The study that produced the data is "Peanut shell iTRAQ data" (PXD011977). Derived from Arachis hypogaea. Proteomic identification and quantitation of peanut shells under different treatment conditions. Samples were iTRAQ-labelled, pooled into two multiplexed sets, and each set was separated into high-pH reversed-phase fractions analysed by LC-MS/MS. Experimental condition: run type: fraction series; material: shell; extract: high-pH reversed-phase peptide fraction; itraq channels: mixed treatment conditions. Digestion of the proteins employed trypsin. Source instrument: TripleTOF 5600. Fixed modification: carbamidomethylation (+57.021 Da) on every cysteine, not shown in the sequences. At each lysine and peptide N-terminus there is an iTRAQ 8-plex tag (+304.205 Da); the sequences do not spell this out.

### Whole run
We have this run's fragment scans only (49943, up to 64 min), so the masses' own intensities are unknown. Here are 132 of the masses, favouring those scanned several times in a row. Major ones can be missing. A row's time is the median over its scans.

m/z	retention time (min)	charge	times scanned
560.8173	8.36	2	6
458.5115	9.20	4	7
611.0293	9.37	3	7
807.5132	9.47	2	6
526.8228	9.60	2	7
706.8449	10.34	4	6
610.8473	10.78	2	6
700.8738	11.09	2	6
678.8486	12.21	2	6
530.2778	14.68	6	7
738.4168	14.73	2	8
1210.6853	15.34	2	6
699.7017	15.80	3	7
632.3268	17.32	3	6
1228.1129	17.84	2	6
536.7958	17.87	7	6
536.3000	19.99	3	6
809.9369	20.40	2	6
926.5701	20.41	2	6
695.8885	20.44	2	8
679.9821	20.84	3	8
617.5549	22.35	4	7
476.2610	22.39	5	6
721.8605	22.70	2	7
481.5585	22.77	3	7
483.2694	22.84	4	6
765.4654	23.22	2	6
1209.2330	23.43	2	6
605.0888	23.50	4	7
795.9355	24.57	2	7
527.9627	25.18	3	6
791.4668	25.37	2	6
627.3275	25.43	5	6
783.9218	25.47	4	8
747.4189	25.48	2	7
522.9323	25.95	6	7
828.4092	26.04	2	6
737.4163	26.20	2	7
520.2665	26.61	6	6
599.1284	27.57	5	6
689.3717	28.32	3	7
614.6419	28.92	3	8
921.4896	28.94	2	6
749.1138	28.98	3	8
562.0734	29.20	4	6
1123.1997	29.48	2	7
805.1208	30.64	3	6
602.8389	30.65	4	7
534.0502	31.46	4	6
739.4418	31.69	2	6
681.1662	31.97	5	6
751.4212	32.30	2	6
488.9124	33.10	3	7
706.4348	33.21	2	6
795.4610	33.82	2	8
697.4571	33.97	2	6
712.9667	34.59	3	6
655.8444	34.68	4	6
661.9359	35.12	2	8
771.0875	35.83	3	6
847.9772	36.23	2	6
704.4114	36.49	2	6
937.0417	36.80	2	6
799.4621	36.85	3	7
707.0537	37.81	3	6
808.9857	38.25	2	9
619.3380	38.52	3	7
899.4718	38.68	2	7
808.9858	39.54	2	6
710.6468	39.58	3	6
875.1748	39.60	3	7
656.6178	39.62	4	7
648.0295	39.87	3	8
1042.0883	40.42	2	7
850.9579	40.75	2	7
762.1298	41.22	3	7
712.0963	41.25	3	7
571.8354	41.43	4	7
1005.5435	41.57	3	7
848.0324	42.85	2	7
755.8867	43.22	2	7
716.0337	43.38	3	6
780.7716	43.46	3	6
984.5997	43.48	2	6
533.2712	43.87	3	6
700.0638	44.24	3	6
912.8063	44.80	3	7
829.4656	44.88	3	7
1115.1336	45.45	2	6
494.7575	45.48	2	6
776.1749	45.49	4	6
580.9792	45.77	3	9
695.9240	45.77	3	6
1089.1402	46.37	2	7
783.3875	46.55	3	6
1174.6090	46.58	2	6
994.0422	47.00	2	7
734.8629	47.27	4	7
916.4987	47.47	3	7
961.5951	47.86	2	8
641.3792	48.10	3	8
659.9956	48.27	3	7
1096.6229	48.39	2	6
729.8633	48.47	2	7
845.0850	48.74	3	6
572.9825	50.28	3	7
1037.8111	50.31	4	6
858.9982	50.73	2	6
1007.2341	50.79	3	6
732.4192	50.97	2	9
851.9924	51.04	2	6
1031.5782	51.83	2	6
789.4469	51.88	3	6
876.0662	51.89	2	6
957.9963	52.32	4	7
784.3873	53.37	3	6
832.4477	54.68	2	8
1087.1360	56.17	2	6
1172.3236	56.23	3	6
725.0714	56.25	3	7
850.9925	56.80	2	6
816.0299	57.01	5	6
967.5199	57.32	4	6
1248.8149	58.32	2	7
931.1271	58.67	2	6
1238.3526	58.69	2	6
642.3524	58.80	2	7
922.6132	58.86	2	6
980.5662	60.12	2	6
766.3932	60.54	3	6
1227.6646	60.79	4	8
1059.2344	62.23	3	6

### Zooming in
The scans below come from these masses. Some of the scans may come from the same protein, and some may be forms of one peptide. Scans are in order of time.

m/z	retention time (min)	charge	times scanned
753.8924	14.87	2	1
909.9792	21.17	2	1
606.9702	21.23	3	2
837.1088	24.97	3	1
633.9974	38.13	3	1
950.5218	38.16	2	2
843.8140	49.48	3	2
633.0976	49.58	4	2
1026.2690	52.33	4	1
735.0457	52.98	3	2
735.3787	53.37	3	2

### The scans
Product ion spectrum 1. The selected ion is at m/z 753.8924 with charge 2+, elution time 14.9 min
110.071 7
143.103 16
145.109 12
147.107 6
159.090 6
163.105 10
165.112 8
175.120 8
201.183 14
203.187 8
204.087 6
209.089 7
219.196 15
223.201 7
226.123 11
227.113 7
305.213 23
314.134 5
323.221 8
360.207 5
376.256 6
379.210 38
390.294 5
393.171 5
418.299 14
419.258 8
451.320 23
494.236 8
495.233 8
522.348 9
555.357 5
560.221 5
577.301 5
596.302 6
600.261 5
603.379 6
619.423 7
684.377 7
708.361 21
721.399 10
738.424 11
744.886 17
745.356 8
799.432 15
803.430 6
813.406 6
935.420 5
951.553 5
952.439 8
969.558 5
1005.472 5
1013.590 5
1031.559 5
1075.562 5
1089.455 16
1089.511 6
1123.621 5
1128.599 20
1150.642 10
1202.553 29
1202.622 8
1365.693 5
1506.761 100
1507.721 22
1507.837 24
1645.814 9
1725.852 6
Ion assignments:
immonium H: 110.07
y_1: 175.12
intact tag: 305.21
y_3: 379.21
b_1: 418.30
y_4: 494.24
b_2: 555.36
y_6: 708.36
parent-H2O++: 744.89
b_4: 799.43
y_8-NH3: 935.42
y_8: 952.44
y_9: 1089.51
b_7: 1128.60
Suggested sequence: LHEDLTN(deam)GFR, probability 99%
Protein: V-type proton ATPase catalytic subunit A (Ahy_A04g021649, A0A445DLJ6)

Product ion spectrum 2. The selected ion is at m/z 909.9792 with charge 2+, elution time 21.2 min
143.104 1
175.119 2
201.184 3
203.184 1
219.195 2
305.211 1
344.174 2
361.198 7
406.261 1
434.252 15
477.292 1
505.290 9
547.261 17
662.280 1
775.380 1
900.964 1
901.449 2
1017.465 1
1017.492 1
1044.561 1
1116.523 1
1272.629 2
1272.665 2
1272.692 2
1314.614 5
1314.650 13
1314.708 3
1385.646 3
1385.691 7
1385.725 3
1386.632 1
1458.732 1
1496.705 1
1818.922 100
Ion assignments:
y_1: 175.12
intact tag: 305.21
y_2-NH3: 344.17
y_2: 361.20
a_1: 406.26
b_1: 434.25
a_2: 477.29
b_2: 505.29
y_4: 547.26
y_5: 662.28
y_6: 775.38
parent-H2O++: 900.96
parent-NH3++: 901.45
y_8: 1017.47
b_7: 1044.56
y_9: 1116.52
b_9: 1272.67
y_11: 1314.65
y_12: 1385.69
b_11: 1458.73
parent: 1818.92
Suggested sequence: EAPTVNQIDGEWR, probability 99%
Protein: Coatomer subunit delta (Ahy_A09g041969, A0A445BEC7)

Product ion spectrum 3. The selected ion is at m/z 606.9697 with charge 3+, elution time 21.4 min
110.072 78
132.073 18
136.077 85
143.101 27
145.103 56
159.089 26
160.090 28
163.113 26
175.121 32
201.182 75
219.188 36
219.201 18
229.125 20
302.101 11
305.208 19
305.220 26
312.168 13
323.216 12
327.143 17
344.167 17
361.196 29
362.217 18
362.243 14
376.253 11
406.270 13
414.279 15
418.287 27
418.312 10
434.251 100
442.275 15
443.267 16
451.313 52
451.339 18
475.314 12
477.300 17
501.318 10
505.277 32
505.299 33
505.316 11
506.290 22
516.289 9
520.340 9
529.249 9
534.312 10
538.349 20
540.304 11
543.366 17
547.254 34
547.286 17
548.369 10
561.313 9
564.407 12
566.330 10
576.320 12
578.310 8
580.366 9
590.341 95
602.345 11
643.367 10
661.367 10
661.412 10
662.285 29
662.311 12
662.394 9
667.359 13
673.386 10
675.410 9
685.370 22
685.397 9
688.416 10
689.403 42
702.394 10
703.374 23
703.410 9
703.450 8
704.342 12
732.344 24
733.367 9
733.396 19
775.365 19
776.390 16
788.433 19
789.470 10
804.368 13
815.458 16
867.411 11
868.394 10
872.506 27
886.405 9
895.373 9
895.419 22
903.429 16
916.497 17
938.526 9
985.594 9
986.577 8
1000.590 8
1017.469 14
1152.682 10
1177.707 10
Same neutral mass as scan 2, at another charge and at about the same time. The peaks in common include that scan's b_1, b_2, y_1, y_2, y_4, y_5, y_6 and y_8.
Ion assignments:
immonium W: 159.09
y_1: 175.12
intact tag: 305.21
y_2-NH3: 344.17
y_2: 361.20
b_1: 434.25
a_2: 477.30
b_2: 505.30
y_4-H2O: 529.25
y_4: 547.25
b_3: 602.35
y_5: 662.29
b_4-H2O: 685.37
y_6: 775.37
y_7-NH3: 886.41
y_7: 903.43
b_6: 916.50
y_8: 1017.47
Suggested sequence: EAPTVNQIDGEWR, probability 99%
Protein: Coatomer subunit delta (Ahy_A09g041969, A0A445BEC7)

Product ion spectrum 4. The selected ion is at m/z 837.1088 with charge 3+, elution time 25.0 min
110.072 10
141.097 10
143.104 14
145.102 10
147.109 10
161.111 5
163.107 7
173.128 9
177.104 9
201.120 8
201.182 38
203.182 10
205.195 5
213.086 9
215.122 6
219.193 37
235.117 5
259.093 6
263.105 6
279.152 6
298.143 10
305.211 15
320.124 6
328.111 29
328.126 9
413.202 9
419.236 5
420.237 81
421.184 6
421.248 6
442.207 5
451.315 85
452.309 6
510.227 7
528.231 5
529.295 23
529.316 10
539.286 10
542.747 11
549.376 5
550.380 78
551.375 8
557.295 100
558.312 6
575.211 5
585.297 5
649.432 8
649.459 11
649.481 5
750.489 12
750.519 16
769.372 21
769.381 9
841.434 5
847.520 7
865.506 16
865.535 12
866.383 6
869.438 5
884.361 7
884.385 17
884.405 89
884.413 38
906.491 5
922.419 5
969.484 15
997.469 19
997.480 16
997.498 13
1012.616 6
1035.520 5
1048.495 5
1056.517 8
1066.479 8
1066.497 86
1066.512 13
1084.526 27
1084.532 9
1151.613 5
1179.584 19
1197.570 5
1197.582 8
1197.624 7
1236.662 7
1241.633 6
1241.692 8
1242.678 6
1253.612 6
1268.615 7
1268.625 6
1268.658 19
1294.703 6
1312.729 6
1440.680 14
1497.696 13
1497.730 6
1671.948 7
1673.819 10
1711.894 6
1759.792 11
Ion assignments:
immonium H: 110.07
internal-PD: 213.09
internal-HP: 235.12
internal-FD: 263.11
b_2++: 279.15
intact tag: 305.21
internal-DGF: 320.12
b_1: 420.24
y_1: 451.32
internal-PDDIS: 528.23
a_2: 529.30
b_2-H2O: 539.29
y_2: 550.38
b_2: 557.30
y_3: 649.46
y_4: 750.49
b_4: 769.38
y_5-H2O: 847.52
y_5: 865.54
b_5-H2O: 866.38
b_5: 884.41
b_6: 997.50
y_6: 1012.62
b_7-H2O: 1066.51
b_7: 1084.53
b_8-H2O: 1179.58
b_8: 1197.62
y_9: 1241.69
b_9: 1268.66
y_10-H2O: 1294.70
y_10: 1312.73
b_11: 1440.68
b_12: 1497.70
b_14: 1759.79
Suggested sequence: DHPDDISLAGDGFDTVVK, probability 99%
Protein: Peroxidase (Ahy_A01g001543, A0A445ENL7)

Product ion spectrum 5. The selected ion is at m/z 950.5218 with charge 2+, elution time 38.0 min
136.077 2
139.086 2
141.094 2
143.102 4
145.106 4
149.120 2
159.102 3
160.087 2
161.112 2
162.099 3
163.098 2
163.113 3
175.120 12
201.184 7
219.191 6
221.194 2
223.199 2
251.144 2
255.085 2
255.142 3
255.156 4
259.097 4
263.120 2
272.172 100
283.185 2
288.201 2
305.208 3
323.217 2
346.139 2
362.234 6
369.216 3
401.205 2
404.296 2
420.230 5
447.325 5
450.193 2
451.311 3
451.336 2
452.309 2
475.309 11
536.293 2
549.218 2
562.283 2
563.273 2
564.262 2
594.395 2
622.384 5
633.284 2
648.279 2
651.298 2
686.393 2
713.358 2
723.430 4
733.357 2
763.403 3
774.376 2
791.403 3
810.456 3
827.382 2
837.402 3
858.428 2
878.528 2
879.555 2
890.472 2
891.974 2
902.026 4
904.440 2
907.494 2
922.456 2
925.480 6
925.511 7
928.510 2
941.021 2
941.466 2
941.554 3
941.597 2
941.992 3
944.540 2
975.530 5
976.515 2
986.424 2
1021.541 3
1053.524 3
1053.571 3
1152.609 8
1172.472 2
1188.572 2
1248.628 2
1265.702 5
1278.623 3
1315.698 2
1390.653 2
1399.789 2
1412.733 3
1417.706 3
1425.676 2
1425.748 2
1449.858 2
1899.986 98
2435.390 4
Ion assignments:
y_1: 175.12
y_2-NH3: 255.14
y_2: 272.17
b_1: 362.23
a_2: 447.33
b_2: 475.31
a_3: 594.40
b_3: 622.38
y_12++: 713.36
b_4: 723.43
b_5: 810.46
b_6-H2O: 907.49
b_6: 925.48
parent-NH3++: 941.99
y_8: 975.53
b_7: 1053.57
b_8: 1152.61
b_9: 1265.70
y_11: 1278.62
y_12: 1425.68
Suggested sequence: GLFTSDQVLFTDPR, probability 99%
Protein: Peroxidase (Ahy_A01g001543, A0A445ENL7)

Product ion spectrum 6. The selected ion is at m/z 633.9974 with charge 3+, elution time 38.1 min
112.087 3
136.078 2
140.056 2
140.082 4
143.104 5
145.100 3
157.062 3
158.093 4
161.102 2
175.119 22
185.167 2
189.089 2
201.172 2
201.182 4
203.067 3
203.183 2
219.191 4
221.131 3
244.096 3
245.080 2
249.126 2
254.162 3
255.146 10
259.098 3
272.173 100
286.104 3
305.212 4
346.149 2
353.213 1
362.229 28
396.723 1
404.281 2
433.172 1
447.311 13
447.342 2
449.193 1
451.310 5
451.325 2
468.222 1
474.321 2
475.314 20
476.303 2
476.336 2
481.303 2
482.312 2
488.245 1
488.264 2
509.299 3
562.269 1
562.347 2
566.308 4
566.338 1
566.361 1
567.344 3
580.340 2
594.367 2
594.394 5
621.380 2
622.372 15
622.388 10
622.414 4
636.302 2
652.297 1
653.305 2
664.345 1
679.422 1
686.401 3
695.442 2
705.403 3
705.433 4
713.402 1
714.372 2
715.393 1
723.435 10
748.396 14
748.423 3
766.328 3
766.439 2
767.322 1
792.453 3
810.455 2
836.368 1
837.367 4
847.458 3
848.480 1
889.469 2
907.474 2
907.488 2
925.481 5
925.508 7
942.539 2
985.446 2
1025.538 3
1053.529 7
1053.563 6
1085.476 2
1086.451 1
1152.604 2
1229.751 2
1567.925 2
Same neutral mass as scan 5, at another charge and at about the same time. Recurring here: scan 5's b_3, b_4, b_5, b_6, b_7, b_8, y_1 and y_2.
Ion assignments:
immonium R-NH3: 112.09
y_1-NH3: 158.09
y_1: 175.12
internal-SD: 203.07
y_2-H2O: 254.16
y_2-NH3: 255.15
y_2: 272.17
intact tag: 305.21
b_1: 362.23
b_2: 475.31
y_4: 488.25
y_8++: 488.26
a_3: 594.39
b_3: 622.39
b_4-H2O: 705.43
b_4: 723.44
y_6: 748.40
b_5-H2O: 792.45
b_5: 810.46
y_7: 847.46
b_6-H2O: 907.49
b_6: 925.48
b_7: 1053.56
b_8: 1152.60
Suggested sequence: GLFTSDQVLFTDPR, probability 99%
Protein: Peroxidase (Ahy_A01g001543, A0A445ENL7)

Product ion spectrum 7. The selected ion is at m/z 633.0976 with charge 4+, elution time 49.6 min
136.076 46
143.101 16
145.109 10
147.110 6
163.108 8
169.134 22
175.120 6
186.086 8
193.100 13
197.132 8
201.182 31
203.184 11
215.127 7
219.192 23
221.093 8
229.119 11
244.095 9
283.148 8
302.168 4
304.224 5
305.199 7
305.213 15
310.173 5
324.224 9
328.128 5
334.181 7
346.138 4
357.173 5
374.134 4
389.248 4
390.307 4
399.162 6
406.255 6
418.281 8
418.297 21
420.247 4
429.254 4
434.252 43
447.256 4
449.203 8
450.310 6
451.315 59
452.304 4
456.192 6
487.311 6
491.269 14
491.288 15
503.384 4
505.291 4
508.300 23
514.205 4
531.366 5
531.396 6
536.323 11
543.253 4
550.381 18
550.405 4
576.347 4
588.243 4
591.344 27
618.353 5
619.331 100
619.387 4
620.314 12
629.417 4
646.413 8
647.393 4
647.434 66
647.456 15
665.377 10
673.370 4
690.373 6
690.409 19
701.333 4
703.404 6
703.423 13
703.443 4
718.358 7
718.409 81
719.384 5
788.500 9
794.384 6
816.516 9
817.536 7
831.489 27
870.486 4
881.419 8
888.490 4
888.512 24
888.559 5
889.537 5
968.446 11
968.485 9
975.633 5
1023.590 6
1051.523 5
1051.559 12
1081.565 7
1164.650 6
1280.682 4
Ion assignments:
immonium Y: 136.08
internal-GQ: 186.09
internal-GY: 221.09
intact tag: 305.21
y_3++: 324.22
internal-LDQ: 357.17
a_1: 406.26
b_1: 434.25
internal-IGYL: 447.26
internal-GYLD: 449.20
y_1: 451.32
b_2: 491.27
y_2: 550.38
a_3: 591.34
b_3: 619.33
y_3: 647.43
a_4: 690.41
b_4: 718.41
y_5: 817.54
b_5: 831.49
b_6-H2O: 870.49
b_6: 888.51
y_7: 975.63
b_7: 1051.56
b_8: 1164.65
Suggested sequence: EGQVIGYLDQFGTGLPVK, probability 99%
Protein: Lipoyl-binding domain-containing protein (Ahy_B10g102348, A0A444X1X5)

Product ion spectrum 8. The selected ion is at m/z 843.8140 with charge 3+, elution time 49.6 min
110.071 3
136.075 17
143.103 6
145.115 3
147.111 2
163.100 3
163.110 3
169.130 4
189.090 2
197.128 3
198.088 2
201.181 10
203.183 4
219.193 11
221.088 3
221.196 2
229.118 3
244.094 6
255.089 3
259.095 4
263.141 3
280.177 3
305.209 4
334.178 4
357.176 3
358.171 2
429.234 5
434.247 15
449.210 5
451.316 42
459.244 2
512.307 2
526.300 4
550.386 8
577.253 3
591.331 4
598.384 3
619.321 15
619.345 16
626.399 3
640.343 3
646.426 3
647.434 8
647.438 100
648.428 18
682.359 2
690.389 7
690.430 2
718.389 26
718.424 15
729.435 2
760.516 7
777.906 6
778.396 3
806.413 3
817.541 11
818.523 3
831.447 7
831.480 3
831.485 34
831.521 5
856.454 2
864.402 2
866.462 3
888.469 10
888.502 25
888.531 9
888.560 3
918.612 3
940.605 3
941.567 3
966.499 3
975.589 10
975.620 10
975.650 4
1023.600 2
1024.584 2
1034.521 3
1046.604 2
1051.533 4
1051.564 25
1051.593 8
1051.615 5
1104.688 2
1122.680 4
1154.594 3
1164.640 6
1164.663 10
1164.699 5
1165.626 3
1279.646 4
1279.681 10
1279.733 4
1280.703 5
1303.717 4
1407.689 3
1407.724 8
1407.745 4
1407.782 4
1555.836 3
The same neutral mass as scan 7, in a different charge state and at about the same time. The peaks in common include scan 7's b_6, b_7, b_8, y_1, y_2, y_3, y_5 and y_7.
Ion assignments:
immonium Y: 136.08
internal-PV: 197.13
internal-LD: 229.12
internal-DQ: 244.09
internal-IGY: 334.18
internal-LDQ: 357.18
b_1: 434.25
y_1: 451.32
y_2: 550.39
a_3: 591.33
b_3: 619.35
y_3: 647.44
y_4: 760.52
y_5: 817.54
b_5: 831.49
b_6: 888.50
y_7: 975.62
b_7: 1051.56
y_8-H2O: 1104.69
y_8: 1122.68
b_8: 1164.66
b_9: 1279.68
b_10: 1407.75
Suggested sequence: EGQVIGYLDQFGTGLPVK, probability 99%
Protein: Lipoyl-binding domain-containing protein (Ahy_B10g102348, A0A444X1X5)

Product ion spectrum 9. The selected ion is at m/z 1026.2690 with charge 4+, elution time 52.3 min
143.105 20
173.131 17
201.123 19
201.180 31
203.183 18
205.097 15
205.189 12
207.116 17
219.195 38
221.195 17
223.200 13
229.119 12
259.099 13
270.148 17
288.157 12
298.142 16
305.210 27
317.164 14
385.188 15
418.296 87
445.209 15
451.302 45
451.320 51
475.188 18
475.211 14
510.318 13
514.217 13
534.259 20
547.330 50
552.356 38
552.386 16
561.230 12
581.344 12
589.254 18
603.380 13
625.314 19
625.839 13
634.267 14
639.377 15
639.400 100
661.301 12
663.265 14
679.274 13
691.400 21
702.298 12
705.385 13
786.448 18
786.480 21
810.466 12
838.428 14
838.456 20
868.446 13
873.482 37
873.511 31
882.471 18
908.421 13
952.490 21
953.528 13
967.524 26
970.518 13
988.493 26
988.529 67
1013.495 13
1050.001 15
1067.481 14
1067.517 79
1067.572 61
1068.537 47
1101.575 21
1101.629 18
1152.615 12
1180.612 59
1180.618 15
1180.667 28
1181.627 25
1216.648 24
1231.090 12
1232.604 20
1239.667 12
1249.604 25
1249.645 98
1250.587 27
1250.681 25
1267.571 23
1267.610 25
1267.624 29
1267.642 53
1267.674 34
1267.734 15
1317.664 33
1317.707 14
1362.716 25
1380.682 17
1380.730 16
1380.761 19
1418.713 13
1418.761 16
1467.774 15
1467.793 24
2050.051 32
Ion assignments:
internal-LS: 201.12
internal-GF: 205.10
internal-DL: 229.12
internal-SIS: 288.16
b_1: 418.30
y_1: 451.32
b_2: 547.33
y_2: 552.36
y_3: 639.40
b_4: 691.40
y_4: 786.48
a_5: 810.47
b_5: 838.46
y_13-H2O++: 868.45
y_5: 873.51
b_6: 952.49
y_6-H2O: 970.52
y_6: 988.53
y_18++: 1050.00
b_7: 1067.52
y_7: 1101.63
a_8: 1152.62
b_8: 1180.61
y_8: 1216.65
y_22++: 1231.09
b_9-H2O: 1249.65
b_9: 1267.64
y_9: 1317.66
b_10-H2O: 1362.72
b_10: 1380.73
y_10: 1418.71
b_11: 1467.77
Suggested sequence: IESGFNDLSISSSGTGFGSGSGFGMTTDIDSFSTK, probability 99%
Protein: Coatomer subunit delta (Ahy_A09g041969, A0A445BEC7)

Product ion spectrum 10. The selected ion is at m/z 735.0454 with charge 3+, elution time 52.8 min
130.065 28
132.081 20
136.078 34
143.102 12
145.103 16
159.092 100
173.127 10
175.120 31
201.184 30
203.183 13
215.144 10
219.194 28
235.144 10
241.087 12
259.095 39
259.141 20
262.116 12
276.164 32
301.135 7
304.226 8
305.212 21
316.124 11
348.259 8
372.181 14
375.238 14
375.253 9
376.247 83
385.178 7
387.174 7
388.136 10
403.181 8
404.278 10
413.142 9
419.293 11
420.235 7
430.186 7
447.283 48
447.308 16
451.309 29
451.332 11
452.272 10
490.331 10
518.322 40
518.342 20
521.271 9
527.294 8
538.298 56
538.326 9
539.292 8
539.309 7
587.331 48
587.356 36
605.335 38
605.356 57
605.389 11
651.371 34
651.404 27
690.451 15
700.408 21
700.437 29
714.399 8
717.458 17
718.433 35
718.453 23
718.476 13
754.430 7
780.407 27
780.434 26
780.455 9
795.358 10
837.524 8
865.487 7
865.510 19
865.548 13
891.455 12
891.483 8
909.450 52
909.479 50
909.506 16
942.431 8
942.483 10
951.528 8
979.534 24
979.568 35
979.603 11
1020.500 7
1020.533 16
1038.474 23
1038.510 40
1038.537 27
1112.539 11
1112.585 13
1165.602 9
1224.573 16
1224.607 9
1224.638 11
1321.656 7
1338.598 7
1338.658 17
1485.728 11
Ion assignments:
immonium Y: 136.08
immonium W: 159.09
y_1: 175.12
internal-EE: 259.10
y_2-NH3: 259.14
internal-FN: 262.12
y_2: 276.16
intact tag: 305.21
a_1: 348.26
y_3: 375.24
b_1: 376.25
internal-EEE: 388.14
a_2: 419.29
b_2: 447.28
a_3: 490.33
b_3: 518.32
y_4-NH3: 521.27
y_4: 538.30
b_4-H2O: 587.36
b_4: 605.36
y_5: 651.37
b_5-H2O: 700.44
b_5: 718.43
y_6: 780.43
b_6: 865.51
y_7-H2O: 891.46
y_7: 909.48
b_7: 979.57
y_8-H2O: 1020.50
y_8: 1038.51
y_9: 1224.57
y_10: 1338.66
y_11: 1485.73
Suggested sequence: AAASLFNWEEEIYVTR, probability 99%
Protein: L-arabinokinase (Ahy_B06g085414, A0A444YUF6)

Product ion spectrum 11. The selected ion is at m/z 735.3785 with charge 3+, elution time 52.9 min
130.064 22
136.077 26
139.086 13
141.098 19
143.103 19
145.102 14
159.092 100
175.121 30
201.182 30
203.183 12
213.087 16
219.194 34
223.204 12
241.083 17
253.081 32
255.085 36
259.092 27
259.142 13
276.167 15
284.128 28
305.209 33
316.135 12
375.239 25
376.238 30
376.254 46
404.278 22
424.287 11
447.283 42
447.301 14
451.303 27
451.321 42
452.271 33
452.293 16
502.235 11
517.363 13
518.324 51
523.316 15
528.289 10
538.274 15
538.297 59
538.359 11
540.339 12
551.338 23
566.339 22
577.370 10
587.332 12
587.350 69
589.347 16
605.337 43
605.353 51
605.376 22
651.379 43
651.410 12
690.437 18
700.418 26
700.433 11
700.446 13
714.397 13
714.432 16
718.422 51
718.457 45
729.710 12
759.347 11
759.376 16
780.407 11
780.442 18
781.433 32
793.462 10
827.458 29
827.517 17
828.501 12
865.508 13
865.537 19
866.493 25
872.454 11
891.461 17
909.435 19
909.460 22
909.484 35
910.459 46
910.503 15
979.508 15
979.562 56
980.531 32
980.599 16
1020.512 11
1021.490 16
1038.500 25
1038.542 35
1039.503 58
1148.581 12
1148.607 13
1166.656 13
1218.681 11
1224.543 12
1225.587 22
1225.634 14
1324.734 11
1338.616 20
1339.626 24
Ion assignments:
immonium Y: 136.08
immonium W: 159.09
y_1: 175.12
y_2-NH3: 259.14
y_2: 276.17
y_3: 375.24
b_1: 376.25
b_2: 447.28
b_3: 518.32
y_4: 538.30
b_4-H2O: 587.35
b_4: 605.35
y_5: 651.38
b_5-H2O: 700.43
b_6: 865.51
y_7-H2O: 891.46
y_7: 909.46
y_7 M+1: 910.46
b_7: 979.56
y_8-H2O: 1020.51
y_8-NH3: 1021.49
y_8: 1038.50
y_8 M+1: 1039.50
b_8-NH3: 1148.61
y_10: 1338.62
y_10 M+1: 1339.63
Suggested sequence: AAASLFNWEEEIYVTR at M+1, probability 55%; else AAASLFN(deam)WEEEIYVTR, probability 25%
Protein: L-arabinokinase (Ahy_B06g085414, A0A444YUF6), if the peptide is right

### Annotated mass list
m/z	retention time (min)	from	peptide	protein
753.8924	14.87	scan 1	LHEDLTN(deam)GFR	V-type proton ATPase catalytic subunit A (A0A445DLJ6)
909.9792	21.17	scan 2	EAPTVNQIDGEWR	Coatomer subunit delta (A0A445BEC7)
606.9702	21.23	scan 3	EAPTVNQIDGEWR	Coatomer subunit delta (A0A445BEC7)
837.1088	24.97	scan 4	DHPDDISLAGDGFDTVVK	Peroxidase (A0A445ENL7)
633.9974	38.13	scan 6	GLFTSDQVLFTDPR	Peroxidase (A0A445ENL7)
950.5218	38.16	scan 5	GLFTSDQVLFTDPR	Peroxidase (A0A445ENL7)
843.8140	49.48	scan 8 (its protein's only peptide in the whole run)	EGQVIGYLDQFGTGLPVK	Lipoyl-binding domain-containing protein (A0A444X1X5) (rests on one peptide)
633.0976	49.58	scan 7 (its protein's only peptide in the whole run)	EGQVIGYLDQFGTGLPVK	Lipoyl-binding domain-containing protein (A0A444X1X5) (rests on one peptide)
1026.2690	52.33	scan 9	IESGFNDLSISSSGTGFGSGSGFGMTTDIDSFSTK	Coatomer subunit delta (A0A445BEC7)
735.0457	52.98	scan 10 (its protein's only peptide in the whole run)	AAASLFNWEEEIYVTR	L-arabinokinase (A0A444YUF6) (rests on one peptide)
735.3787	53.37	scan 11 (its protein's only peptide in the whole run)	AAASLFNWEEEIYVTR at M+1 (uncertain)	L-arabinokinase (A0A444YUF6), if the peptide is right (rests on one peptide)

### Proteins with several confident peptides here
- Scans 2, 3 and 9: 2 peptides of Coatomer subunit delta (Ahy_A09g041969, A0A445BEC7). These scans cover residues 192-226 and 435-447 of its 529 residues.
- Scans 4, 5 and 6: 2 peptides of Peroxidase (Ahy_A01g001543, A0A445ENL7). These scans cover residues 90-107 and 268-281 of its 328 residues.